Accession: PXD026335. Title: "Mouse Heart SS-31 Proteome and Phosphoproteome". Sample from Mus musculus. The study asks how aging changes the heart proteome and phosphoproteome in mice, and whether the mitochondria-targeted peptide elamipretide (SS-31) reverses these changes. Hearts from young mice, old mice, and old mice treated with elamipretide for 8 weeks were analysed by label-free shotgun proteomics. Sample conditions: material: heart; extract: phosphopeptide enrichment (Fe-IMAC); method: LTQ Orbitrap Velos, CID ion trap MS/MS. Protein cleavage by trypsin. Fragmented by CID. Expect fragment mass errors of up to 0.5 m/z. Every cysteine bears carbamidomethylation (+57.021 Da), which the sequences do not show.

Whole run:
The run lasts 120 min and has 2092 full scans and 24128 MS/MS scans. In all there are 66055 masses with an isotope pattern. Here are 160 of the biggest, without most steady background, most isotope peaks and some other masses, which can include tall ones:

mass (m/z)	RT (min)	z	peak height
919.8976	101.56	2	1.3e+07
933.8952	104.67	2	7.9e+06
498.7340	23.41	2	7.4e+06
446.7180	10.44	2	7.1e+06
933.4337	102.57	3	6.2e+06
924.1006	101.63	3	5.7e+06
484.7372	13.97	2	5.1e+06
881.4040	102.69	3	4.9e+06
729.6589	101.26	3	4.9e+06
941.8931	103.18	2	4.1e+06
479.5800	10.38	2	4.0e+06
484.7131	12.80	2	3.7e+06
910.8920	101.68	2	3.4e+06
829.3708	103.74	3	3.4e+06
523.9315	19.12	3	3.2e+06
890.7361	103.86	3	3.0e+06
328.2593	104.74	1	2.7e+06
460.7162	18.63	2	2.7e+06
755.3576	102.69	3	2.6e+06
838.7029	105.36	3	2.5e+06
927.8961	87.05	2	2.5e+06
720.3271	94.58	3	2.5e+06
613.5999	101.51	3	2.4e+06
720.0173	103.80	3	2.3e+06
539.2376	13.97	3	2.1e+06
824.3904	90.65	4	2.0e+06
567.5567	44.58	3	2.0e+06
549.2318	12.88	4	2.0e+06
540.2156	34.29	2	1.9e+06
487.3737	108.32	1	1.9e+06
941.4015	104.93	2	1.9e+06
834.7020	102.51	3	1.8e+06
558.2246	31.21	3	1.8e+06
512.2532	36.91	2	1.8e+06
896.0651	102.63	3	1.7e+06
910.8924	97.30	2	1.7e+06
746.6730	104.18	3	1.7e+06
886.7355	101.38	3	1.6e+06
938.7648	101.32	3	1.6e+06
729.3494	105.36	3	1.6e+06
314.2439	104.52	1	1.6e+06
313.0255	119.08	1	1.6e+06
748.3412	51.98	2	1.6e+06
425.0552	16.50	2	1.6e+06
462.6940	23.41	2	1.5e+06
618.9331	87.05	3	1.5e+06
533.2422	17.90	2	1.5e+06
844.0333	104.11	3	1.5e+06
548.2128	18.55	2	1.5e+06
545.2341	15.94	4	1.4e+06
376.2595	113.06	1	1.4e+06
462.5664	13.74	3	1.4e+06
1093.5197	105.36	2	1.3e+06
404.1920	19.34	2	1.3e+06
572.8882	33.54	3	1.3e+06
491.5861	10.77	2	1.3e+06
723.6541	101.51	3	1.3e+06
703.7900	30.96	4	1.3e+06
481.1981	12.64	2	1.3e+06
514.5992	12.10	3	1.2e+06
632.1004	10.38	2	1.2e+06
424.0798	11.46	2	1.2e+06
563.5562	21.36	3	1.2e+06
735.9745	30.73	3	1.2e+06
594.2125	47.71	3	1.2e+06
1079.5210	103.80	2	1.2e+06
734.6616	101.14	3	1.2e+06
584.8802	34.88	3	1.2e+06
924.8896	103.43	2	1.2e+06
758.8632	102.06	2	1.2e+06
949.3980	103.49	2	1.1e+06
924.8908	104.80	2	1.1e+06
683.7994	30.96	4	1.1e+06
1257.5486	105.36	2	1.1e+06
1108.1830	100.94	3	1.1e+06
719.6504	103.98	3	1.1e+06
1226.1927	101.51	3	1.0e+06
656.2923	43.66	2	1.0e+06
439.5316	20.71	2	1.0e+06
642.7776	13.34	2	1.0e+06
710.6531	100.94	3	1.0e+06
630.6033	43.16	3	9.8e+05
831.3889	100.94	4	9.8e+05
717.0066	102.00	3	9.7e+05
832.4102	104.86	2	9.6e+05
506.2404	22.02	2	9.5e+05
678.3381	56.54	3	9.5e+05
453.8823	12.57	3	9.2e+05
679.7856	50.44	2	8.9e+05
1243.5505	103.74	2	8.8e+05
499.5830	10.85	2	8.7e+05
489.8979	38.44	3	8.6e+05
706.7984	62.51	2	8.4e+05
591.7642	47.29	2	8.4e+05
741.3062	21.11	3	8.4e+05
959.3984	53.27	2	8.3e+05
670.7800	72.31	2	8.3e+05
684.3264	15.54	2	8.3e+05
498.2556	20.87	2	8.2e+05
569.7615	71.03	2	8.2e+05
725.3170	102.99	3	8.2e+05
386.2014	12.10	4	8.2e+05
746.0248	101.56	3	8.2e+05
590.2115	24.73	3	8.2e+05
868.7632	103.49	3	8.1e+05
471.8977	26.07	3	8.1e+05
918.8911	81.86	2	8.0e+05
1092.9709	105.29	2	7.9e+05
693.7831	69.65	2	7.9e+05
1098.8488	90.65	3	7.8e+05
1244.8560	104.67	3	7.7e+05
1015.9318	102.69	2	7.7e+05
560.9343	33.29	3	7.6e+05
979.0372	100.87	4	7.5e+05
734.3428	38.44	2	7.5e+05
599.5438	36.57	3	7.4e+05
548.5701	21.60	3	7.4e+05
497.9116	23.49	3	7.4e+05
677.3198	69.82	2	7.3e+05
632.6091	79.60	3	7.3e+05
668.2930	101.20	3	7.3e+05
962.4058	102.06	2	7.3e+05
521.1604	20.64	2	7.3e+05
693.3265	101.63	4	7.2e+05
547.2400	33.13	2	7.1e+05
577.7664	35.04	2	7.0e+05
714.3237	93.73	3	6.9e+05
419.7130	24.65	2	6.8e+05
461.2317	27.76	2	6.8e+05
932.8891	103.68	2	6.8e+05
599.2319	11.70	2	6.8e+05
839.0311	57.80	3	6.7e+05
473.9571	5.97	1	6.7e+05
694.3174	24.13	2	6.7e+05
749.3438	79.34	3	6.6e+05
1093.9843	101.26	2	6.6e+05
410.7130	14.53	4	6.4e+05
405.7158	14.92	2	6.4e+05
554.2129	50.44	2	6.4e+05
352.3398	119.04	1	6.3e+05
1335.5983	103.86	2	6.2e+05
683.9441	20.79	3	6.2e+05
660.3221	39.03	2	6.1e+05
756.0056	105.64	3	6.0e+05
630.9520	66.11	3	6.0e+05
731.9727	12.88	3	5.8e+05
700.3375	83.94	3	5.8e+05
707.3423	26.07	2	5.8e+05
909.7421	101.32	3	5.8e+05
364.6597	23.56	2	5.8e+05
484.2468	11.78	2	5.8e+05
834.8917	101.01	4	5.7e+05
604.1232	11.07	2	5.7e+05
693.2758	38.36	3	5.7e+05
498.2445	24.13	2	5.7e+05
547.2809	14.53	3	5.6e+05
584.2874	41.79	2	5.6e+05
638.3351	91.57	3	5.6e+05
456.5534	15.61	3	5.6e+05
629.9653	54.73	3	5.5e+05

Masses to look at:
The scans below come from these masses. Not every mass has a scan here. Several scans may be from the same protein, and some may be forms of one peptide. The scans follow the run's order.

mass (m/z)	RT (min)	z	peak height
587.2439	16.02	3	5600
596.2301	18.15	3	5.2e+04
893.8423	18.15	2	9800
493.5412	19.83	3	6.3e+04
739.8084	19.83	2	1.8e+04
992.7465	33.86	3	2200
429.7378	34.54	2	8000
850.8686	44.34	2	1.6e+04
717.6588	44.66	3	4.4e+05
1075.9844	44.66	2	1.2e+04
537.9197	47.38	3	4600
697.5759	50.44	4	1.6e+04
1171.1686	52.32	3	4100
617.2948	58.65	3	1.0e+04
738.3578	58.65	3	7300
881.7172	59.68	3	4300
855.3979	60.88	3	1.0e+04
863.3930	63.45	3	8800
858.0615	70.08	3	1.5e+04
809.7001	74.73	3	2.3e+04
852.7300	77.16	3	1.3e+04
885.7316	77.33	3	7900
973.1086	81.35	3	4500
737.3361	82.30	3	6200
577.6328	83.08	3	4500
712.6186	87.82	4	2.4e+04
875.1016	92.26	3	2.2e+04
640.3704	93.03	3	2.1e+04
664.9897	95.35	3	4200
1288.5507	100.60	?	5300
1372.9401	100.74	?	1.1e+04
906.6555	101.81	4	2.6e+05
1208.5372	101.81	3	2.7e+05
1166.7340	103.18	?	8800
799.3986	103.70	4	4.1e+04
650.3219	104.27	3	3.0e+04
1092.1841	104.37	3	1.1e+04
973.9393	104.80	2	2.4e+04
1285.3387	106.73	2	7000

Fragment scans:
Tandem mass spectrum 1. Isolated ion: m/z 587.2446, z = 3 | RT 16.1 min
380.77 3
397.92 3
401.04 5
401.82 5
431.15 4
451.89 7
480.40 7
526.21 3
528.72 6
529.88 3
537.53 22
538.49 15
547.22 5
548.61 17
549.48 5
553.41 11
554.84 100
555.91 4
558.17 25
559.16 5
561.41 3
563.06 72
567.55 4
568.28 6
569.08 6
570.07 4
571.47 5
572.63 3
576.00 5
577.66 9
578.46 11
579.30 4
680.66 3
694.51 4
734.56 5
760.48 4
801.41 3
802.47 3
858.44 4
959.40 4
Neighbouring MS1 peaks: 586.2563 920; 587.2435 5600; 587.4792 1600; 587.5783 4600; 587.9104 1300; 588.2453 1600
Suggested sequence: SKGHYEVTGS(ph)DDEAGK
Probability: 0.85
Alternatives: SKGHYEVT(ph)GSDDEAGK (confidence 0.05)
Localization is not certain.
Source protein: AHNAK nucleoprotein (Ahnak, E9Q616)
Ions assigned (first sequence): 554.84: prec-H3PO4+++, 451.89: b8++, 858.44: y8, 694.51: b13-H3PO4++, 431.15: y9-H3PO4++, 380.77: y8-H3PO4++

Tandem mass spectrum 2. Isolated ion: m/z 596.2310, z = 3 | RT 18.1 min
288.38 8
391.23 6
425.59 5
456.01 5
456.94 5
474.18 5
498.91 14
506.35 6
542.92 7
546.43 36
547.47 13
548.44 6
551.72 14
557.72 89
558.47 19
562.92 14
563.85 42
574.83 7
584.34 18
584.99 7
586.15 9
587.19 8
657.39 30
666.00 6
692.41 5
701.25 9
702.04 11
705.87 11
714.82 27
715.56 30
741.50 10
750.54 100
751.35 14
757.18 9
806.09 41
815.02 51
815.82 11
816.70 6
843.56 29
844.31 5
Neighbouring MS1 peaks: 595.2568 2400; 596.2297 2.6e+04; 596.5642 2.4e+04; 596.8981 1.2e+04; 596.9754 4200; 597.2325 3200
Suggested sequence: TGEADLSHTSS(ph)DDESR
Probability: 0.40
Alternatives: TGEADLSHTS(ph)SDDESR (confidence 0.25); TGEADLSHTSSDDES(ph)R (confidence 0.15); TGEADLS(ph)HTSSDDESR (confidence 0.10)
Localization is not certain.
Source protein: Obscurin (Obscn, A2AAJ9)
Ions assigned (first sequence): 750.54: y13++, 815.02: y14++, 563.85: prec-H3PO4+++, 657.39: y11++, 843.56: y15++, 562.92: y15+++, 551.72: y10-H3PO4++, 705.87: y12-H2O++, 741.50: y13-H2O++, 701.25: y13-H3PO4++, 574.83: b11-H2O++, 391.23: y3, 506.35: y4, 666.00: y12-H3PO4++, 474.18: b5

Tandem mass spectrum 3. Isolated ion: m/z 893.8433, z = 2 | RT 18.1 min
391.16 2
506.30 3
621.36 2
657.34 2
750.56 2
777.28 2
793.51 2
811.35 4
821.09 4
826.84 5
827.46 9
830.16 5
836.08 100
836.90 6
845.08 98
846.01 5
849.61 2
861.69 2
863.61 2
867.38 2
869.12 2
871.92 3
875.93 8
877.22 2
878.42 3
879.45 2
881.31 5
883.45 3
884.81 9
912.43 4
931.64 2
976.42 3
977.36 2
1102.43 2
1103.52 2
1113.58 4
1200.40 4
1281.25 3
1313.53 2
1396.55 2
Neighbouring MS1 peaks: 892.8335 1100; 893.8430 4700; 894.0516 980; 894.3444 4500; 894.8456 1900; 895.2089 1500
Suggested sequence: TGEADLSHTS(ph)SDDESR
Probability: 0.55
Alternatives: TGEADLSHTSS(ph)DDESR (confidence 0.40)
Localization is not certain.
Source protein: Obscurin (Obscn, A2AAJ9)
Ions assigned (first sequence): 845.08: prec-H3PO4++, 884.81: prec-H2O++, 912.43: b9, 811.35: b8, 1113.58: y9, 1200.40: y10, 976.42: y8, 506.30: y4, 878.42: y8-H3PO4, 750.56: y13++, 1396.55: b13, 777.28: y7-H3PO4, 621.36: y5, 977.36: y8 M+1, 391.16: y3, 1102.43: y10-H3PO4

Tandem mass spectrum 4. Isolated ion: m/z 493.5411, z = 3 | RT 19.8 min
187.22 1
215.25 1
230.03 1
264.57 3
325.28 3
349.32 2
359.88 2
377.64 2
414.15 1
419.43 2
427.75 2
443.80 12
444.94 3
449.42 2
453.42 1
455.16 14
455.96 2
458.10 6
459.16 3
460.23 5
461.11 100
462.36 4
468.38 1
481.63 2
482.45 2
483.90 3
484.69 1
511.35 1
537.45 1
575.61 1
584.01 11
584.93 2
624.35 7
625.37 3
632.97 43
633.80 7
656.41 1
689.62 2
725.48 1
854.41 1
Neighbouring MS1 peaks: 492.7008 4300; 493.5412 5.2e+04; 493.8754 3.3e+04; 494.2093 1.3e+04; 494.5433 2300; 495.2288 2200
Suggested sequence: TINHQMES(ph)PGER
Probability: 0.99
Source protein: LIM and calponin homology domains-containing protein 1 (Limch1, Q3UH68)
Ions assigned: 461.11: prec-H3PO4+++, 632.97: y10++, 584.01: y10-H3PO4++, 462.36: b8-H3PO4++, 689.62: y11++, 427.75: b7++

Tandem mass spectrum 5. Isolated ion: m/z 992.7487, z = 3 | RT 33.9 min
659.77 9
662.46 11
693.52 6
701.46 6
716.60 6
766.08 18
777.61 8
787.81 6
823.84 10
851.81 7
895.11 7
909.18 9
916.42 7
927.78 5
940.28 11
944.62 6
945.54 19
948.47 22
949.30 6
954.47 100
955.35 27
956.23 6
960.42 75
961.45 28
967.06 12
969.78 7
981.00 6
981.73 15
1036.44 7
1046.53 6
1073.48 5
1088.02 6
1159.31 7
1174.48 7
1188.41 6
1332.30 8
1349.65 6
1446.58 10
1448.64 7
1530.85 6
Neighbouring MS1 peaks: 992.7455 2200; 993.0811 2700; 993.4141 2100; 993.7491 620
Suggested sequence: KREDEEEEEGSIVNGSTT(ph)EDEEQTR
Probability: 0.60
Alternatives: KREDEEEEEGSIVNGSTTEDEEQT(ph)R (confidence 0.15); KREDEEEEEGSIVNGST(ph)TEDEEQTR (confidence 0.15); KREDEEEEEGSIVNGS(ph)TTEDEEQTR (confidence 0.10)
Localization is not certain.
Source protein: Nexilin (Nexn, Q7TPW1)
Ions assigned (first sequence): 960.42: prec-H3PO4+++, 945.54: b17++, 766.08: b13++, 662.46: y5, 1446.58: y12, 659.77: b11++, 916.42: b7, 1174.48: b9, 895.11: b16++, 1188.41: y9, 1046.53: y19-H3PO4++, 701.46: b19-H3PO4+++, 716.60: b12++, 1530.85: b13

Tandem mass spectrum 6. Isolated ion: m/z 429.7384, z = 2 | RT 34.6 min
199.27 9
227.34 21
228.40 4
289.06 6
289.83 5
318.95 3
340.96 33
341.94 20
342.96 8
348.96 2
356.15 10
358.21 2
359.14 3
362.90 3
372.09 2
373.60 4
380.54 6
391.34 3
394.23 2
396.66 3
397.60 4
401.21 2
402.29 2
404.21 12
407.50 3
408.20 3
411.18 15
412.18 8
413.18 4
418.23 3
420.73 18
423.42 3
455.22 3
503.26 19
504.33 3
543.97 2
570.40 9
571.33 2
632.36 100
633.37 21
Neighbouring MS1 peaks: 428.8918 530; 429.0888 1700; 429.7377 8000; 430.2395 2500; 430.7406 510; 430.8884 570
Suggested sequence: LLEVDNR
Probability: 0.85
Source protein: Cytochrome c oxidase subunit 2 (Mtco2, P00405)
Ions assigned: 632.36: y5, 227.34: b2, 633.37: y5 M+1, 503.26: y4, 420.73: prec-H2O++, 404.21: y3, 356.15: b3, 570.40: b5, 199.27: a2, 289.06: y2, 504.33: y4 M+1, 455.22: b4, 571.33: b5 M+1

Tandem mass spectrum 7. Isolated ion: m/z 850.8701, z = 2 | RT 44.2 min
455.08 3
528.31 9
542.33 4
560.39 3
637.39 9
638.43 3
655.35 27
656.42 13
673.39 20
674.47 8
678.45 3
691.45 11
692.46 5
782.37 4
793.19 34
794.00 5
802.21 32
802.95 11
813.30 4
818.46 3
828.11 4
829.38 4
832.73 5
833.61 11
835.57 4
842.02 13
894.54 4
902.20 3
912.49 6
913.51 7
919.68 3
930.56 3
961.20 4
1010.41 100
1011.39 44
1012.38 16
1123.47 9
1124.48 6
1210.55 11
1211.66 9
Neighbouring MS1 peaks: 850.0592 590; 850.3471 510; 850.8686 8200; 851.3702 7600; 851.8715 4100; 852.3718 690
Suggested sequence: GSSSTASLPMSS(ph)PQQR
Probability: 0.75
Alternatives: GSSSTASLPMS(ph)SPQQR (confidence 0.15)
Localization is not certain.
Source protein: Popeye domain-containing protein 1 (Popdc1, Q9ES83)
Ions assigned (first sequence): 1010.41: y8, 1011.39: y8 M+1, 802.21: prec-H3PO4++, 673.39: b8-H2O, 842.02: prec-H2O++, 1210.55: y10, 691.45: b8, 528.31: y4, 1211.66: y10 M+1, 1123.47: y9, 674.47: b8-H2O M+1, 913.51: y7, 912.49: y8-H3PO4, 1124.48: y9 M+1, 692.46: b8 M+1, 782.37: y6, 560.39: b7-H2O

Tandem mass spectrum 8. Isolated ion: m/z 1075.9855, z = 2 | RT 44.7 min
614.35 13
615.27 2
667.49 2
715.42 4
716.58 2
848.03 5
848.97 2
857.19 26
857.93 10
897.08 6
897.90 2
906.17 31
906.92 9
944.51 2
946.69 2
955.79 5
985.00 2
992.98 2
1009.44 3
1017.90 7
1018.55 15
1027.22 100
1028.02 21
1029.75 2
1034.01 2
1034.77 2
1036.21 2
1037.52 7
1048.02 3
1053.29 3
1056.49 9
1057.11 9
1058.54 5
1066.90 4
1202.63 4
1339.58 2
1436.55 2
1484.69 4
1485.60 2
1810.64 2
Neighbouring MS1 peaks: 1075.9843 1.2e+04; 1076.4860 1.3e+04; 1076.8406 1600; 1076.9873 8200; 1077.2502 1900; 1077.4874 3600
Suggested sequence: LQVPGGDS(ph)DEETKTPSASPR
Probability: 0.90
Source protein: Obscurin (Obscn, A2AAJ9)
Ions assigned: 1027.22: prec-H3PO4++, 906.17: y17++, 857.19: y17-H3PO4++ or y16++, 614.35: y6, 1056.49: y10-NH3, 906.92: y18-H3PO4++, 848.03: b17-H3PO4++, 1202.63: y11, 1484.69: y13, 715.42: y7, 1436.55: b13, 944.51: y9, 1485.60: y13 M+1, 716.58: y7 M+1, 615.27: y6 M+1

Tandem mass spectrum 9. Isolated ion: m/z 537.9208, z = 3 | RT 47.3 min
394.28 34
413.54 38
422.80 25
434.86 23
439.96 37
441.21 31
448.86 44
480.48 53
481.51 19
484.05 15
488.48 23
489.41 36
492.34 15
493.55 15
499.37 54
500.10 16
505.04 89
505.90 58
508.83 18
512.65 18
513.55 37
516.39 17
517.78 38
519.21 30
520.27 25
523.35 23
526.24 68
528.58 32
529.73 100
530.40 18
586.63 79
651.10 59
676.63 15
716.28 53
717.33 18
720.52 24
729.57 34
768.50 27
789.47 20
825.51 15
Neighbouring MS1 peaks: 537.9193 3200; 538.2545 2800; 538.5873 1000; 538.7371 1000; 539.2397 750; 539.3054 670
Suggested sequence: GPSLKGDLGASS(ph)PSMK
Probability: 0.70
Alternatives: GPSLKGDLGASSPS(ph)MK (confidence 0.15); GPSLKGDLGAS(ph)SPSMK (confidence 0.05)
Localization is not certain.
Source protein: AHNAK nucleoprotein (Ahnak, E9Q616)
Ions assigned (first sequence): 716.28: y6, 448.86: b10++, 413.54: b9++, 729.57: y14++, 519.21: y15+++, 768.50: b8, 422.80: y8++, 523.35: b6-NH3, 717.33: y6 M+1, 516.39: y11-H3PO4++, 825.51: b9, 492.34: b11++

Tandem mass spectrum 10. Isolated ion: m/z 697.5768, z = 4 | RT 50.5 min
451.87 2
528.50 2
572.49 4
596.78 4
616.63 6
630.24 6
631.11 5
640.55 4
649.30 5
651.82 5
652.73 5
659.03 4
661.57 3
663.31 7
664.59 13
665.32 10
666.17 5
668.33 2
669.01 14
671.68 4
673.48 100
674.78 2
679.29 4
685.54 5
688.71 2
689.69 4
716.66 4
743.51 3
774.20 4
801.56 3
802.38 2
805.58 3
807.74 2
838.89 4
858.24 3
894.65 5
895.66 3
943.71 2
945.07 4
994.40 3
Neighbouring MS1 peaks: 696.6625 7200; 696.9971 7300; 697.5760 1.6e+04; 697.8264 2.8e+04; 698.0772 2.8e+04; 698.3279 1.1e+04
Suggested sequence: SKGHYEVTGS(ph)DDEAGKLQGSGVSLASK
Probability: 0.65
Alternatives: SKGHYEVT(ph)GSDDEAGKLQGSGVSLASK (confidence 0.15); S(ph)KGHYEVTGSDDEAGKLQGSGVSLASK (confidence 0.05)
Localization is not certain.
Source protein: AHNAK nucleoprotein (Ahnak, E9Q616)
Ions assigned (first sequence): 673.48: prec-H3PO4++++, 651.82: y14++, 572.49: b11-H3PO4++, 805.58: y9

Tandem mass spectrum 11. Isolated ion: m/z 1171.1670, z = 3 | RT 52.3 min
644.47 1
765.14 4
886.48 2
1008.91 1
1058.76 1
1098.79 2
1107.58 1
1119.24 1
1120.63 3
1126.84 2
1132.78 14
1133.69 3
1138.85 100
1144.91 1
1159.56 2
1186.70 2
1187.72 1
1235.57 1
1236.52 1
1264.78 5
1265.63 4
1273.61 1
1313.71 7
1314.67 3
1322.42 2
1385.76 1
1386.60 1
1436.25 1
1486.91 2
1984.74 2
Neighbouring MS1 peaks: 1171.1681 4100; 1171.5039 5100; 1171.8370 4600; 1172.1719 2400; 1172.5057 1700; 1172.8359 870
Suggested sequence: (pyro)-QKSDAEEDGVTGS(ph)QDEEDSKPKAEEDEILNR
Probability: 0.55
Alternatives: (pyro)-QKSDAEEDGVT(ph)GSQDEEDSKPKAEEDEILNR (confidence 0.30); (pyro)-QKSDAEEDGVTGSQDEEDS(ph)KPKAEEDEILNR (confidence 0.05)
Localization is not certain.
Source protein: Calnexin (Canx, P35564)
Ions assigned (first sequence): 1138.85: prec-H3PO4+++, 1264.78: y23-H3PO4++, 765.14: y13++, 886.48: b8, 1322.42: y24-H3PO4++, 1486.91: y27-H3PO4++, 644.47: y5

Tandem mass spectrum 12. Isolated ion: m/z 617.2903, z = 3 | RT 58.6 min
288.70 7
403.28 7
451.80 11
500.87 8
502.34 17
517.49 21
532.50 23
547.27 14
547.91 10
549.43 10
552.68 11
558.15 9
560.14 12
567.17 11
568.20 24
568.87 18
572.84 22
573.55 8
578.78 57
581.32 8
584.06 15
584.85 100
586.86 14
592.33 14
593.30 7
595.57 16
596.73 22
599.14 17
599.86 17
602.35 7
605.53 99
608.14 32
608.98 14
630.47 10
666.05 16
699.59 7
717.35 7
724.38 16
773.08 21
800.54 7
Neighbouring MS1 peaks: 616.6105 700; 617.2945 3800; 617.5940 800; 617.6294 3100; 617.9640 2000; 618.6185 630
Suggested sequence: LPSGSGPAS(ph)PTTGSAVDIR
Probability: 0.70
Alternatives: LPSGS(ph)GPASPTTGSAVDIR (confidence 0.05); LPS(ph)GSGPASPTTGSAVDIR (confidence 0.05)
Localization is not certain.
Source protein: AHNAK nucleoprotein (Ahnak, E9Q616), if the peptide is right
Ions assigned (first sequence): 584.85: prec-H3PO4+++, 578.78: y12-H3PO4++, 773.08: b17-H2O++, 502.34: y4, 666.05: b15-H2O++, 724.38: b16++, 586.86: b13-H2O++, 592.33: y11++, 567.17: b12++, 630.47: b14-H2O++, 573.55: y5, 800.54: y8-H2O, 717.35: y7, 403.28: y3

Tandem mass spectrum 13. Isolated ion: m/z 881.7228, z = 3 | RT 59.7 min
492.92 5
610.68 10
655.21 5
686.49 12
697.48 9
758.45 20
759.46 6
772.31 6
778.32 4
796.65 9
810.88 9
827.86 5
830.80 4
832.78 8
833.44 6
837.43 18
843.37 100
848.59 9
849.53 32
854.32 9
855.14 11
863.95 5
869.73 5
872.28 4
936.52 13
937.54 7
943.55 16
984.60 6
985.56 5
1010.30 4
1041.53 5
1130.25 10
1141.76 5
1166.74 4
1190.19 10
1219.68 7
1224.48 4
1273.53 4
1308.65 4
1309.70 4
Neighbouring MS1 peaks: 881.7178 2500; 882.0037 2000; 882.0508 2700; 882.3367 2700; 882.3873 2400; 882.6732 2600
Suggested sequence: VERPYSGFPDASS(ph)EGPEPTQGEAR
Probability: 0.45
Alternatives: VERPYSGFPDAS(ph)SEGPEPTQGEAR (confidence 0.35)
Localization is not certain.
Source protein: Caveolae-associated protein 1 (Cavin1, O54724), if the peptide is right
Ions assigned (first sequence): 849.53: prec-H3PO4+++, 758.45: y7, 943.55: b17++, 936.52: b8, 1130.25: y21++, 610.68: b11++, 854.32: y16++, 1219.68: b11, 937.54: b8 M+1, 984.60: y9, 759.46: y7 M+1, 1041.53: y10, 492.92: y9++, 985.56: y9 M+1

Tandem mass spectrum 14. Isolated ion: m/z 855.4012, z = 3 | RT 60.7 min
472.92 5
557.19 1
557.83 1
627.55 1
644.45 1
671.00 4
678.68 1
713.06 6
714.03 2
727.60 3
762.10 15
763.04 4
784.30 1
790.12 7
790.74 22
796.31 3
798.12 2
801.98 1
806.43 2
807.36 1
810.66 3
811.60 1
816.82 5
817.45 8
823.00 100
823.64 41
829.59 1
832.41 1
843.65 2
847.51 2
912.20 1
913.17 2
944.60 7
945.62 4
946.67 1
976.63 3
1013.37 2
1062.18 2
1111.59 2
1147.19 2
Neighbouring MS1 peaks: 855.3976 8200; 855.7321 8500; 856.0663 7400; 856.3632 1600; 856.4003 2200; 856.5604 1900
Suggested sequence: TGIRTDS(ph)REDEIS(ph)PPPPNPVVK
Probability: 0.75
Alternatives: TGIRT(ph)DSREDEIS(ph)PPPPNPVVK (confidence 0.05); T(ph)GIRTDSREDEIS(ph)PPPPNPVVK (confidence 0.05)
Localization is not certain.
Source protein: cAMP-dependent protein kinase type I-alpha regulatory subunit (Prkar1a, Q9DBC7)
Ions assigned (first sequence): 823.00: prec-H3PO4+++, 790.74: y14-H2O++ or y14-NH3++, 762.10: b13-H3PO4++, 944.60: y9, 713.06: y18+++, 472.92: y9++, 945.62: y9 M+1, 671.00: b11++, 727.60: b12++, 1111.59: y10

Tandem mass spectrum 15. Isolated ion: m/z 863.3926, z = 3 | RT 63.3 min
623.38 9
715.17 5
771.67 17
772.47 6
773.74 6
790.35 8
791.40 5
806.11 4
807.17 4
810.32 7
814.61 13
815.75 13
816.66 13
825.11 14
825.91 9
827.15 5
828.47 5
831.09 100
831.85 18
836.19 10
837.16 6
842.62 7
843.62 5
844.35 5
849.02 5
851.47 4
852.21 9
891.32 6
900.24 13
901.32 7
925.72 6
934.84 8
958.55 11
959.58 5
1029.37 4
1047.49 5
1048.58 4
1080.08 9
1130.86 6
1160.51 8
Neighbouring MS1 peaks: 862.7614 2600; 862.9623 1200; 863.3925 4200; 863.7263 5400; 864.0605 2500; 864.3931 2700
Suggested sequence: TARPFGIQSPGTSQIEQS(ph)PM(ox)M(ox)GR
Probability: 0.90
Source protein: Synaptopodin (Synpo, Q8CC35)
Ions assigned: 831.09: prec-H3PO4+++, 771.67: b15++, 900.24: b17++, 958.55: b9, 836.19: b16++, 623.38: y5, 934.84: b18-H3PO4++, 790.35: y6, 1160.51: y9, 1047.49: y8, 715.17: b14++, 791.40: y6 M+1, 1048.58: y8 M+1, 1029.37: y8-H2O

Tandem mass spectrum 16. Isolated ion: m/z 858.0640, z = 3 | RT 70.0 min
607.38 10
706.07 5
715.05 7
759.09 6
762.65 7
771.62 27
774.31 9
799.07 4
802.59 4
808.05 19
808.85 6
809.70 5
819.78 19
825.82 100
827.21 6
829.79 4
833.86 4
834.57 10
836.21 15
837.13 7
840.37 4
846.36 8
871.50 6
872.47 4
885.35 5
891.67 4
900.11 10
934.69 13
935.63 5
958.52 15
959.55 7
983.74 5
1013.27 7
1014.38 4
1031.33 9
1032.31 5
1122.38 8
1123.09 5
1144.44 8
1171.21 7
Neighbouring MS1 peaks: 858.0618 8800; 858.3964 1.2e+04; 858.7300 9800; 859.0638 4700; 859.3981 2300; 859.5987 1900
Against scan 15, this peptide measures about 15.99 Da lighter. Shared peaks include scan 15's b9, b14++, b15++, b16++ and b17++. Moved by the same mass: that scan's y6 to 774.31, y8 to 1031.33, y9 to 1144.44.
Suggested sequence: TARPFGIQSPGTSQIEQS(ph)PMM(ox)GR
Probability: 0.55
Alternatives: TARPFGIQSPGTSQIEQS(ph)PM(ox)MGR (confidence 0.45)
Localization is not certain.
Source protein: Synaptopodin (Synpo, Q8CC35)
Ions assigned (first sequence): 825.82: prec-H3PO4+++, 771.62: b15++, 808.05: y14++, 958.52: b9, 836.21: b16++, 934.69: b18-H3PO4++, 900.11: b17++, 607.38: y5 or b12++, 774.31: y6, 1031.33: y8, 1122.38: y20++ or b21-H3PO4++, 1144.44: y9, 715.05: b14++, 959.55: b9 M+1, 1171.21: b21++, 871.50: b8, 1032.31: y8 M+1, 885.35: y7-NH3, 872.47: b8 M+1

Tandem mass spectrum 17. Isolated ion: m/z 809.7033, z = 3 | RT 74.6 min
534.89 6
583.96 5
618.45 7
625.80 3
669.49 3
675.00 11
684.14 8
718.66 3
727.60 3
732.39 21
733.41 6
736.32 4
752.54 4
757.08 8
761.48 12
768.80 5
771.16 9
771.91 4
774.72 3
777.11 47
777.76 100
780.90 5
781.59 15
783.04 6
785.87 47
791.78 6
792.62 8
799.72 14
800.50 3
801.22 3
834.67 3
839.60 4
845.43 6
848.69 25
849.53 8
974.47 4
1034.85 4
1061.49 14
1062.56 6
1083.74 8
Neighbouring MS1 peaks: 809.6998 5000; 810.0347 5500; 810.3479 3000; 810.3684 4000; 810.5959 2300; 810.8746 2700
Suggested sequence: RMS(ph)REPTLDSISELPEEDSR
Probability: 0.50
Alternatives: RMSREPT(ph)LDSISELPEEDSR (confidence 0.25); RMSREPTLDS(ph)ISELPEEDSR (confidence 0.10)
Localization is not certain.
Source protein: Obscurin (Obscn, A2AAJ9)
Ions assigned (first sequence): 777.11: prec-H3PO4+++, 848.69: b14++, 732.39: y6, 799.72: b14-H3PO4++, 1061.49: y9, 675.00: b11-H2O++, 684.14: b11++, 1083.74: b18++, 1062.56: y9 M+1, 733.41: y6 M+1, 845.43: y7, 534.89: b9-H3PO4++, 1034.85: b18-H3PO4++, 974.47: y8, 727.60: b12++

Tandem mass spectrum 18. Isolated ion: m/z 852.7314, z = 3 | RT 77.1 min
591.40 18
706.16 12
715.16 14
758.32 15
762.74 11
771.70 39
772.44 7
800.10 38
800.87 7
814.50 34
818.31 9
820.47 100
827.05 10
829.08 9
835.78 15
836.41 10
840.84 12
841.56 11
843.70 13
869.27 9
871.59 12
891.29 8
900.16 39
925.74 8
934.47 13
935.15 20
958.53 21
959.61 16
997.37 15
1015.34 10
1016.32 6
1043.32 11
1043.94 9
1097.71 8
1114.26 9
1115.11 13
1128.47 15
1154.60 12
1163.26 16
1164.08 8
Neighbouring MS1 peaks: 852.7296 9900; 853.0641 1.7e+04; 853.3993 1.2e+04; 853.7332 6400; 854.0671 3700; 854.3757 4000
Against scan 15, the neutral mass is about 31.98 Da lighter. The peaks in common include that scan's b9, b14++, b15++ and b17++. Moved by the same mass: that scan's y5 to 591.40, y6 to 758.32, y8 to 1015.34, y9 to 1128.47.
Suggested sequence: TARPFGIQSPGTSQIEQS(ph)PMMGR
Probability: 0.90
Source protein: Synaptopodin (Synpo, Q8CC35)
Ions assigned: 820.47: prec-H3PO4+++, 771.70: b15++, 900.16: b17++, 800.10: y14++, 958.53: b9, 591.40: y5, 1163.26: b21++, 959.61: b9 M+1, 758.32: y6, 997.37: y8-H2O, 1128.47: y9, 715.16: b14++, 843.70: y15++, 934.47: b18-H3PO4++, 871.59: b8, 1015.34: y8, 827.05: b16-H2O++, 1114.26: b21-H3PO4++, 1097.71: b20++, 1016.32: y8 M+1

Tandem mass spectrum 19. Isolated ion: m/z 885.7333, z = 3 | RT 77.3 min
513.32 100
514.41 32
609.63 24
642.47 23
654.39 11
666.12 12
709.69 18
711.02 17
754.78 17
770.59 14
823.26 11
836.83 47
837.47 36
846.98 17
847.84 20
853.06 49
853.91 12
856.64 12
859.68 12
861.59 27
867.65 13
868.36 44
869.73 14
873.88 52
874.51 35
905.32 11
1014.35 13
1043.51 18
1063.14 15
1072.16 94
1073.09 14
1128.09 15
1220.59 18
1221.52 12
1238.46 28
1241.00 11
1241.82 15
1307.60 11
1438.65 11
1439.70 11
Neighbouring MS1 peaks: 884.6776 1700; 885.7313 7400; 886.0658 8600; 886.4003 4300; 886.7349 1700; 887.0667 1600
Suggested sequence: TNS(ph)PDLDSQSLSLSSGTDQEPLQR
Probability: 0.75
Alternatives: TNSPDLDS(ph)QSLSLSSGTDQEPLQR (confidence 0.05); T(ph)NSPDLDSQSLSLSSGTDQEPLQR (confidence 0.05)
Localization is not certain.
Source protein: Actin-binding LIM protein 2 (Ablim2, Q8BL65)
Ions assigned (first sequence): 513.32: y4, 1072.16: b20++, 873.88: y16++, 853.06: prec-H3PO4+++, 836.83: b17-H3PO4++, 514.41: y4 M+1, 1238.46: b11, 642.47: y5, 1043.51: y9, 709.69: y13++, 1220.59: y22++ or b11-H2O, 711.02: b13-H2O++, 1063.14: b20-H2O++, 1128.09: b22-H3PO4++ or y21-H2O++, 666.12: y12++, 1439.70: b13 M+1, 1241.00: b23++, 654.39: b12-H2O++, 823.26: b7, 1438.65: b13

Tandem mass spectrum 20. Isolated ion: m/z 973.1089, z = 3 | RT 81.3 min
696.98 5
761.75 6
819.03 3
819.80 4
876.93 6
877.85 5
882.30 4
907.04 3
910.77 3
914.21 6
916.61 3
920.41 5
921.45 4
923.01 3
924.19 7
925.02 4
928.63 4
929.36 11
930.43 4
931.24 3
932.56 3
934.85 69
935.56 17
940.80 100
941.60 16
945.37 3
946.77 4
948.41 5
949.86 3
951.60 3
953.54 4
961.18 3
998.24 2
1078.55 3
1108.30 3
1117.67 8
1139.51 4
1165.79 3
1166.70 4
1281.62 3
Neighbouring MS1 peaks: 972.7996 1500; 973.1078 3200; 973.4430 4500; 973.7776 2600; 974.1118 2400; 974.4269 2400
Suggested sequence: TGEADLSHTSS(ph)DDESRAGTPSLVTYLK
Probability: 0.25
Alternatives: TGEADLS(ph)HTSSDDESRAGTPSLVTYLK (confidence 0.20); TGEADLSHTS(ph)SDDESRAGTPSLVTYLK (confidence 0.15); T(ph)GEADLSHTSSDDESRAGTPSLVTYLK (confidence 0.10)
Localization is not certain.
Source protein: Obscurin (Obscn, A2AAJ9), if the peptide is right
Ions assigned (first sequence): 940.80: prec-H3PO4+++, 819.03: y15++, 1078.55: y10

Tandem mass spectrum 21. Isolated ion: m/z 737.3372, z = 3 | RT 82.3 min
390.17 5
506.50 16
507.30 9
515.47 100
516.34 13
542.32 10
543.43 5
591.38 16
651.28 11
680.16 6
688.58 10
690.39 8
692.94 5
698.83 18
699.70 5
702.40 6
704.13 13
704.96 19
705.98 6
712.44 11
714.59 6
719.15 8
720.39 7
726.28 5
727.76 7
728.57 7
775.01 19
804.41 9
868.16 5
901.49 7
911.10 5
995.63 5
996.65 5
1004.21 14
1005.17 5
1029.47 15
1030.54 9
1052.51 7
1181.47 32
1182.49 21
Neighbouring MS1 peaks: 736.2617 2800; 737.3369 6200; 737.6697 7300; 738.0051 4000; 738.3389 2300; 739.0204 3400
Suggested sequence: AFSES(ph)HISLEPQNTQAWGK
Probability: 0.45
Alternatives: AFSESHIS(ph)LEPQNTQAWGK (confidence 0.40)
Localization is not certain.
Source protein: Protein Shroom4 (Shroom4, Q1W617)
Ions assigned (first sequence): 515.47: y9++, 1181.47: b10, 1182.49: b10 M+1, 704.96: prec-H3PO4+++, 506.50: y9-H2O++, 591.38: b10++, 1029.47: y9, 1004.21: b17++, 704.13: b12++, 542.32: b10-H3PO4++, 1030.54: y9 M+1, 804.41: y7, 690.39: y6, 1052.51: b9, 911.10: b16++, 390.17: y3

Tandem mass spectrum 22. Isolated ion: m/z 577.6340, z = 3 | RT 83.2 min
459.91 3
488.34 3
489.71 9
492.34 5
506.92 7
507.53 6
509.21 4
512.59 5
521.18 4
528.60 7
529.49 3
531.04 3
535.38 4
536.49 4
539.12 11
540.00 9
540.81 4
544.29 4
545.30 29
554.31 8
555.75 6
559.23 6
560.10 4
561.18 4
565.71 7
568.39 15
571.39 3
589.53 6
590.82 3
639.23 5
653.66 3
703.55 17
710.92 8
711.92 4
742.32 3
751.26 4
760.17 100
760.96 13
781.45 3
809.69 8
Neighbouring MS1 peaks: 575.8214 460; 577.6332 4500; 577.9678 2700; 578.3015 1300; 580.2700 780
Suggested sequence: LVLEVAQHLGES(ph)TVR
Probability: 0.70
Alternatives: LVLEVAQHLGEST(ph)VR (confidence 0.25)
Localization is not certain.
Source protein: ATP synthase F(1) complex catalytic subunit beta, mitochondrial (Atp5f1b, P56480)
Ions assigned (first sequence): 760.17: y13++, 703.55: y12++, 489.71: y8++, 809.69: y14++, 554.31: b5

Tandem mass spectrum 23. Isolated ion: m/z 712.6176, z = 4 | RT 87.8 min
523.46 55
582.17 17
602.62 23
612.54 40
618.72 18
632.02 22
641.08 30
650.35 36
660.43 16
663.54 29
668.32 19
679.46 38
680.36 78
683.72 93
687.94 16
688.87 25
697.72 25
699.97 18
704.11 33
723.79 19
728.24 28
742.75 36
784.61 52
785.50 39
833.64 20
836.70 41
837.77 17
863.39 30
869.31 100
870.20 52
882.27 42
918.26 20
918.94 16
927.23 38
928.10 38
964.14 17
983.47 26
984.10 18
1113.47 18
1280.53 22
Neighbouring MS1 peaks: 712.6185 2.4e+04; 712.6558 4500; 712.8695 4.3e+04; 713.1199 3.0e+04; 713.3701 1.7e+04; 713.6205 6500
Suggested sequence: NKPRPPSLSLLGGHLPSTLSDGPSS(ph)PR
Probability: 0.65
Alternatives: NKPRPPSLSLLGGHLPSTLSDGPS(ph)SPR (confidence 0.20)
Localization is not certain.
Source protein: Cdc42-interacting protein 4 (Trip10, Q8CJ53)
Ions assigned (first sequence): 869.31: y25+++, 680.36: y6, 523.46: b15+++, 784.61: b15++, 882.27: y8, 836.70: y24+++ or y25-H3PO4+++, 927.23: b18++, 742.75: b22+++, 728.24: b14++, 983.47: b19++, 697.72: y13++, 602.62: b11++, 1280.53: y12, 918.26: b18-H2O++, 1113.47: b22++, 582.17: y6-H3PO4

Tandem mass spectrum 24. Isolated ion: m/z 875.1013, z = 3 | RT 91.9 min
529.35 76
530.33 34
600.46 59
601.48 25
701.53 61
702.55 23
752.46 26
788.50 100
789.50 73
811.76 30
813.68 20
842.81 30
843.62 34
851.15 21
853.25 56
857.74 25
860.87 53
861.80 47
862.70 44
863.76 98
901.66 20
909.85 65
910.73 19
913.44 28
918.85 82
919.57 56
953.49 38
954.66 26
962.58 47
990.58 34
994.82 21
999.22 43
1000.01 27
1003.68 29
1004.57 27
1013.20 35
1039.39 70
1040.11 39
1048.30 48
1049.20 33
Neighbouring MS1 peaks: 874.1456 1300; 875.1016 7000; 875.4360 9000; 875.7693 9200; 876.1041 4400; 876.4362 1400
Suggested sequence: RPLGNFT(ph)PPPTYAETLSTAPVASR
Probability: 0.55
Alternatives: RPLGNFTPPPT(ph)YAETLSTAPVASR (confidence 0.15); RPLGNFTPPPTYAET(ph)LSTAPVASR (confidence 0.10); RPLGNFTPPPTY(ph)AETLSTAPVASR (confidence 0.05)
Localization is not certain.
Source protein: Synaptopodin (Synpo, Q8CC35)
Ions assigned (first sequence): 788.50: y8, 918.85: b16++, 529.35: y5, 701.53: y7, 600.46: y6, 1048.30: b19++, 999.22: b19-H3PO4++, 530.33: y5 M+1, 811.76: b14++, 842.81: prec-H3PO4+++, 1003.68: b18-H2O++, 913.44: b17-H3PO4++, 601.48: y6 M+1, 702.55: y7 M+1, 994.82: y19-H3PO4++, 901.66: y9

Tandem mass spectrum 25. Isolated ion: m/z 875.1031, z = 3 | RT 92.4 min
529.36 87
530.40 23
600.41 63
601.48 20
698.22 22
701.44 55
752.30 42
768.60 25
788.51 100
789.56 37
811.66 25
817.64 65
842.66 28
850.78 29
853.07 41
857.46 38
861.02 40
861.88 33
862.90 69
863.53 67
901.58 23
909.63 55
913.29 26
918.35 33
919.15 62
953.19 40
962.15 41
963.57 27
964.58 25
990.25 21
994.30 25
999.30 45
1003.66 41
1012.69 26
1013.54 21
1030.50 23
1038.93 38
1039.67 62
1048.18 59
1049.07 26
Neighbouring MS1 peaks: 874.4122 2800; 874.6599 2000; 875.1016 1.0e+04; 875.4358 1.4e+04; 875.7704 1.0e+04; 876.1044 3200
Suggested sequence: RPLGNFT(ph)PPPTYAETLSTAPVASR
Probability: 0.55
Alternatives: RPLGNFTPPPT(ph)YAETLSTAPVASR (confidence 0.25); RPLGNFTPPPTYAET(ph)LSTAPVASR (confidence 0.10)
Localization is not certain.
Source protein: Synaptopodin (Synpo, Q8CC35)
Ions assigned (first sequence): 788.51: y8, 529.36: y5, 600.41: y6, 1048.18: b19++, 701.44: y7, 999.30: b19-H3PO4++, 962.15: b17++, 789.56: y8 M+1, 918.35: b16++, 842.66: prec-H3PO4+++, 963.57: b8 or b18-H3PO4++, 913.29: b17-H3PO4++, 1012.69: b18++, 811.66: b14++, 768.60: b7-H3PO4, 901.58: y9, 530.40: y5 M+1, 698.22: b13-H3PO4++, 601.48: y6 M+1

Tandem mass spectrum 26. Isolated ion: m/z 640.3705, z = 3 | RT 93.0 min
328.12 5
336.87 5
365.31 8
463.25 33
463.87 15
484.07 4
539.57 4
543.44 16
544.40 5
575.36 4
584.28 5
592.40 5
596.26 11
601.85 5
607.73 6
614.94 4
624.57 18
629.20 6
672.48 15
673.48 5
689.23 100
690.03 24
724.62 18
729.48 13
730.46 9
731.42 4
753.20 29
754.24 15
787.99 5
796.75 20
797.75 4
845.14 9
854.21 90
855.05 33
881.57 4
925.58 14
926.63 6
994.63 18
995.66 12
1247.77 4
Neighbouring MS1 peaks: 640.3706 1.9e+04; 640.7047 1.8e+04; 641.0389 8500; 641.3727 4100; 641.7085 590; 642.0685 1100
Suggested sequence: VLDSGAPIKIPVGPETLGR
Probability: 0.99
Source protein: ATP synthase F(1) complex catalytic subunit beta, mitochondrial (Atp5f1b, P56480)
Ions assigned: 689.23: y13++, 854.21: y17++, 463.25: y9++, 753.20: y15++, 796.75: y16++, 624.57: b13++, 724.62: y14++, 994.63: b10, 543.44: b6, 672.48: y6, 925.58: y9, 729.48: y7, 995.66: b10 M+1, 596.26: b12++, 365.31: y7++, 926.63: y9 M+1, 607.73: y18+++, 336.87: y6++, 673.48: y6 M+1, 544.40: b6 M+1, 881.57: b9, 575.36: y5, 1247.77: b13

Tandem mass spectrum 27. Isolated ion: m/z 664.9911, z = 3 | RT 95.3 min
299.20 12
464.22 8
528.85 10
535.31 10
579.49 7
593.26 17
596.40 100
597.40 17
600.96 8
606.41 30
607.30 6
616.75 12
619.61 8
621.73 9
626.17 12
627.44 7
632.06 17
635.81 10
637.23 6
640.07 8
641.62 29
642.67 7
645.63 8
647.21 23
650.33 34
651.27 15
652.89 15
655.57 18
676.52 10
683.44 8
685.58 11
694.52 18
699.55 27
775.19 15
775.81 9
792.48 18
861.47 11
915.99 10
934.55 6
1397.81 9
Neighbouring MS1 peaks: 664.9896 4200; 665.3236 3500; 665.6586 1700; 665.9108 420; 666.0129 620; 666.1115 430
Suggested sequence: AAS(ph)PAKPSS(ph)LDLVPNLPR
Probability: 0.55
Alternatives: AAS(ph)PAKPS(ph)SLDLVPNLPR (confidence 0.35)
Localization is not certain.
Source protein: Synaptopodin (Synpo, Q8CC35)
Ions assigned (first sequence): 596.40: y5, 606.41: b6, 699.55: b13++, 694.52: y12++, 597.40: y5 M+1, 593.26: b11++ or y10-H2O++, 685.58: y12-H2O++, 1397.81: b13, 600.96: b12-H3PO4++, 645.63: y12-H3PO4++ or y11++, 579.49: y5-NH3, 607.30: b6 M+1

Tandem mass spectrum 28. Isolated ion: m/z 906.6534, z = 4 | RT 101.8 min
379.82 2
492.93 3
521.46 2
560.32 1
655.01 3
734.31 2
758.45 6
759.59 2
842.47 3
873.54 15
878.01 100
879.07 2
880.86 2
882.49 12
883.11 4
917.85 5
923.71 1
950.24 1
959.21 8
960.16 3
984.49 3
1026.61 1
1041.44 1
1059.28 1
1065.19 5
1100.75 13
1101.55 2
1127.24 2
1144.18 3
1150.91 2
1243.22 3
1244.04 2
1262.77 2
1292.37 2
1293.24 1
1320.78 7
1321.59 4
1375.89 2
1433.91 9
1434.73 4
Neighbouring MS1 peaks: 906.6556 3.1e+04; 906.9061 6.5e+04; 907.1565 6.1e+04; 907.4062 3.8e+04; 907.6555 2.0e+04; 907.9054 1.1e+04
Suggested sequence: (ac)-MEDVTLHIVERPYSGFPDASS(ph)EGPEPTQGEAR
Probability: 0.40
Alternatives: (ac)-MEDVTLHIVERPYSGFPDAS(ph)SEGPEPTQGEAR (confidence 0.40); (ac)-MEDVTLHIVERPYS(ph)GFPDASSEGPEPTQGEAR (confidence 0.05)
Localization is not certain.
Source protein: Caveolae-associated protein 1 (Cavin1, O54724)
Ions assigned (first sequence): 1100.75: b19++, 882.49: prec-H3PO4++++, 1433.91: b25++, 758.45: y7, 492.93: y9++, 1243.22: b22-H3PO4++, 1144.18: b20++, 984.49: y9, 521.46: y10++, 1292.37: b22++, 759.59: y7 M+1, 560.32: y5

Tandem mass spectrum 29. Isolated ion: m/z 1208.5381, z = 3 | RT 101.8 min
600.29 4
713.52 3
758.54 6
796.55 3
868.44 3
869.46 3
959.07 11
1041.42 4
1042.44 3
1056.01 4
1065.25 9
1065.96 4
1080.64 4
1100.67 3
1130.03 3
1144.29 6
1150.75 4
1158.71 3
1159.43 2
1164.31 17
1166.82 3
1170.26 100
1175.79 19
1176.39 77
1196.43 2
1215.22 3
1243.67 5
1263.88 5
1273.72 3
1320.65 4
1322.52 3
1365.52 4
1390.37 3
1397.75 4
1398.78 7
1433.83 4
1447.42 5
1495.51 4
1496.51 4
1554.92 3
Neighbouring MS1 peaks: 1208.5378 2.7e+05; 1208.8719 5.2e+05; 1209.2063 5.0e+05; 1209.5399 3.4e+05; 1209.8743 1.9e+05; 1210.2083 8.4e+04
Suggested sequence: (ac)-MEDVTLHIVERPYSGFPDASS(ph)EGPEPTQGEAR
Probability: 0.50
Alternatives: (ac)-MEDVTLHIVERPYSGFPDAS(ph)SEGPEPTQGEAR (confidence 0.35)
Localization is not certain.
Source protein: Caveolae-associated protein 1 (Cavin1, O54724)
Ions assigned (first sequence): 1170.26: y11, 1175.79: prec-H3PO4+++, 959.07: b16++, 1065.25: b18++, 1041.42: y10, 1365.52: b11, 1080.64: b9, 1495.51: y14, 1496.51: y14 M+1, 1554.92: y29-H3PO4++, 1042.44: y10 M+1, 1100.67: b19++, 1130.03: y21++, 868.44: b7

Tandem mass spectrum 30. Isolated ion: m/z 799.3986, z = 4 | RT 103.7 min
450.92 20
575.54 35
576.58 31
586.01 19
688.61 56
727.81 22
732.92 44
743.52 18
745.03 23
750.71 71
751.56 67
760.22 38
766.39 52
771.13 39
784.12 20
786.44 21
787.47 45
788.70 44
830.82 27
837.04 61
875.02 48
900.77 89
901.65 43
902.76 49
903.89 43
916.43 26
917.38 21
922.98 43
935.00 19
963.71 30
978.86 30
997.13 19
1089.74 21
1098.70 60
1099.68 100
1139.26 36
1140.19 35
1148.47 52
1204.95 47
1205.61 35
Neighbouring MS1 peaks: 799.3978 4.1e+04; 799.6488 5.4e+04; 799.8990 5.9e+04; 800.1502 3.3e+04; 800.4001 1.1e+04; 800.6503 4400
Suggested sequence: ATEEPS(ph)GTGSDELIKSDQVNGVLVLSLLDK
Probability: 0.30
Alternatives: ATEEPSGTGS(ph)DELIKSDQVNGVLVLSLLDK (confidence 0.15); ATEEPSGT(ph)GSDELIKSDQVNGVLVLSLLDK (confidence 0.15); AT(ph)EEPSGTGSDELIKSDQVNGVLVLSLLDK (confidence 0.10)
Localization is not certain.
Source protein: Caveolae-associated protein 1 (Cavin1, O54724), if the peptide is right
Ions assigned (first sequence): 900.77: y8, 1098.70: b21++, 688.61: y6, 1148.47: b22++, 1204.95: b23++, 787.47: y7, 901.65: y8 M+1, 575.54: y5, 963.71: b18++, 1089.74: b21-H2O++, 450.92: y8++, 586.01: y11++

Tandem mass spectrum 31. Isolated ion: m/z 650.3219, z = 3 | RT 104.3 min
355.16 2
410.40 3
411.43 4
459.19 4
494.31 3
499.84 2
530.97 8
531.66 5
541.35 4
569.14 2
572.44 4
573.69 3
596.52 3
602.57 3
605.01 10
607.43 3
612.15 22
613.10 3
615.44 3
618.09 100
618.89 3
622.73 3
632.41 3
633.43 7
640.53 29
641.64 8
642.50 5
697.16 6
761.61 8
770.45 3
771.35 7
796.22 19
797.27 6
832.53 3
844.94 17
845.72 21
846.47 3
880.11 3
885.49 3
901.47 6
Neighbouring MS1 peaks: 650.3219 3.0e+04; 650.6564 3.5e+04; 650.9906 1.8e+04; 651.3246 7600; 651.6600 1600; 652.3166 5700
Suggested sequence: FLS(ph)ELAQLEENVHLAR
Probability: 0.99
Source protein: Myomesin 2 (Myom2, Q14BI5)
Ions assigned: 618.09: prec-H3PO4+++, 640.53: y11++, 796.22: b13++ or y14-H3PO4++, 844.94: y14++, 605.01: y10++, 761.61: y13++, 771.35: b7-H3PO4, 901.47: y15++, 459.19: b4-H3PO4

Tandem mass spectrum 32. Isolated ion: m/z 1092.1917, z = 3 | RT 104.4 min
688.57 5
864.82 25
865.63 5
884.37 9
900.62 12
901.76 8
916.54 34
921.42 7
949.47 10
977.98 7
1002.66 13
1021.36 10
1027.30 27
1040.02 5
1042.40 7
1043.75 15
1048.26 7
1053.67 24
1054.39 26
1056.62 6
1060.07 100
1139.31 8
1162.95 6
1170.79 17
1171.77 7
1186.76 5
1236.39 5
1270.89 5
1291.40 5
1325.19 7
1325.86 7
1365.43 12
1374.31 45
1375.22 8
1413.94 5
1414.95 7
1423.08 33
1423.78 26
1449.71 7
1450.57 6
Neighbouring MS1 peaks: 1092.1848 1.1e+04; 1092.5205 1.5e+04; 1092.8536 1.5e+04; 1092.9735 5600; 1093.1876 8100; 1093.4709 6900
Suggested sequence: ATEEPS(ph)GTGS(ph)DELIKSDQVNGVLVLSLLDK
Probability: 0.30
Alternatives: ATEEPS(ph)GT(ph)GSDELIKSDQVNGVLVLSLLDK (confidence 0.20); ATEEPSGT(ph)GS(ph)DELIKSDQVNGVLVLSLLDK (confidence 0.15); AT(ph)EEPS(ph)GTGSDELIKSDQVNGVLVLSLLDK (confidence 0.05)
Localization is not certain.
Source protein: Caveolae-associated protein 1 (Cavin1, O54724), if the peptide is right
Ions assigned (first sequence): 1374.31: y25++, 916.54: y25+++, 1423.08: y26++, 864.82: y16++, 1170.79: y11, 900.62: y8, 1365.43: y25-H2O++, 901.76: y8 M+1, 1139.31: b22-H3PO4++, 1171.77: y11 M+1, 1449.71: b14-H3PO4, 1042.40: y19++, 1325.19: y25-H3PO4++, 1056.62: y10, 1162.95: y22-H3PO4++, 688.57: y6

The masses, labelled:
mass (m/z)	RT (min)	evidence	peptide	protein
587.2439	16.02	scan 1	SKGHYEVTGS(ph)DDEAGK (site uncertain)	Ahnak
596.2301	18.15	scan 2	TGEADLSHTSS(ph)DDESR (site uncertain)	Obscn
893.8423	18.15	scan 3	TGEADLSHTS(ph)SDDESR (site uncertain)	Obscn
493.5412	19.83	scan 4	TINHQMES(ph)PGER	Limch1
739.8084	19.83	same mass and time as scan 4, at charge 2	TINHQMES(ph)PGER	Limch1
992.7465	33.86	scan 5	KREDEEEEEGSIVNGSTT(ph)EDEEQTR (site uncertain)	Nexn
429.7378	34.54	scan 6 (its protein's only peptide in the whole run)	LLEVDNR	Mtco2 (rests on one peptide)
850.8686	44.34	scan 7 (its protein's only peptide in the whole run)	GSSSTASLPMSS(ph)PQQR (site uncertain)	Popdc1 (rests on one peptide)
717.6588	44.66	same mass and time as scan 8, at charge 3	LQVPGGDS(ph)DEETKTPSASPR	Obscn
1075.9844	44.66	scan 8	LQVPGGDS(ph)DEETKTPSASPR	Obscn
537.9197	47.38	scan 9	GPSLKGDLGASS(ph)PSMK (site uncertain)	Ahnak
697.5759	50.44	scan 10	SKGHYEVTGS(ph)DDEAGKLQGSGVSLASK (site uncertain)	Ahnak
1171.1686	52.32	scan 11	(pyro)-QKSDAEEDGVTGS(ph)QDEEDSKPKAEEDEILNR (site uncertain)	Canx
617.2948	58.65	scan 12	LPSGSGPAS(ph)PTTGSAVDIR (uncertain)	Ahnak, if the peptide is right
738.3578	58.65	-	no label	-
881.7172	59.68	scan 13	VERPYSGFPDASS(ph)EGPEPTQGEAR (only a guess)	Cavin1, if the peptide is right
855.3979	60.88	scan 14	TGIRTDS(ph)REDEIS(ph)PPPPNPVVK (site uncertain)	Prkar1a
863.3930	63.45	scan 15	TARPFGIQSPGTSQIEQS(ph)PM(ox)M(ox)GR	Synpo
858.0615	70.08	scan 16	TARPFGIQSPGTSQIEQS(ph)PMM(ox)GR (site uncertain)	Synpo
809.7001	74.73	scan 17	RMS(ph)REPTLDSISELPEEDSR (site uncertain)	Obscn
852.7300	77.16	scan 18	TARPFGIQSPGTSQIEQS(ph)PMMGR	Synpo
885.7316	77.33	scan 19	TNS(ph)PDLDSQSLSLSSGTDQEPLQR (site uncertain)	Ablim2
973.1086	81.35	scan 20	TGEADLSHTSS(ph)DDESRAGTPSLVTYLK (only a guess)	Obscn, if the peptide is right
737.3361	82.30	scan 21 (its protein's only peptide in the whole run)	AFSES(ph)HISLEPQNTQAWGK (site uncertain)	Shroom4 (rests on one peptide)
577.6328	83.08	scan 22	LVLEVAQHLGES(ph)TVR (site uncertain)	Atp5f1b
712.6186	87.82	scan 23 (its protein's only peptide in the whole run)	NKPRPPSLSLLGGHLPSTLSDGPSS(ph)PR (site uncertain)	Trip10 (rests on one peptide)
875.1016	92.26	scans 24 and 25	RPLGNFT(ph)PPPTYAETLSTAPVASR (site uncertain)	Synpo
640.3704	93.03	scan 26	VLDSGAPIKIPVGPETLGR	Atp5f1b
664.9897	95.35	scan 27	AAS(ph)PAKPSS(ph)LDLVPNLPR (site uncertain)	Synpo
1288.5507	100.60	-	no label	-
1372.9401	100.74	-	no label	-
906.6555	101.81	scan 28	(ac)-MEDVTLHIVERPYSGFPDASS(ph)EGPEPTQGEAR (site uncertain)	Cavin1
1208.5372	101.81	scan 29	(ac)-MEDVTLHIVERPYSGFPDASS(ph)EGPEPTQGEAR (site uncertain)	Cavin1
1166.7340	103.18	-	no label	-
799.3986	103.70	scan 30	ATEEPS(ph)GTGSDELIKSDQVNGVLVLSLLDK (only a guess)	Cavin1, if the peptide is right
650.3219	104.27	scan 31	FLS(ph)ELAQLEENVHLAR	Myom2
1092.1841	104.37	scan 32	ATEEPS(ph)GTGS(ph)DELIKSDQVNGVLVLSLLDK (only a guess)	Cavin1, if the peptide is right
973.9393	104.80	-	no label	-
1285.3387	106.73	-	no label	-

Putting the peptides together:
- Scans 1, 9 and 10: 3 peptides of AHNAK nucleoprotein (Ahnak, E9Q616). These scans cover residues 5088-5103 and 5598-5624 of its 5656 residues. Scan 12 may belong here too.
- Scans 2, 3, 8 and 17: 3 peptides of Obscurin (Obscn, A2AAJ9). These scans cover residues 5697-5716, 5744-5759 and 6505-6524 of its 8886 residues. Scan 20 may belong here too.
- Scans 15, 16, 18, 24, 25 and 27: 3 peptides of Synaptopodin (Synpo, Q8CC35). These scans cover residues 471-493, 541-564 and 831-848 of its 929 residues.
- Scans 22 and 26: 2 peptides of ATP synthase F(1) complex catalytic subunit beta, mitochondrial (Atp5f1b, P56480). These scans cover residues 95-109 and 125-143 of its 529 residues.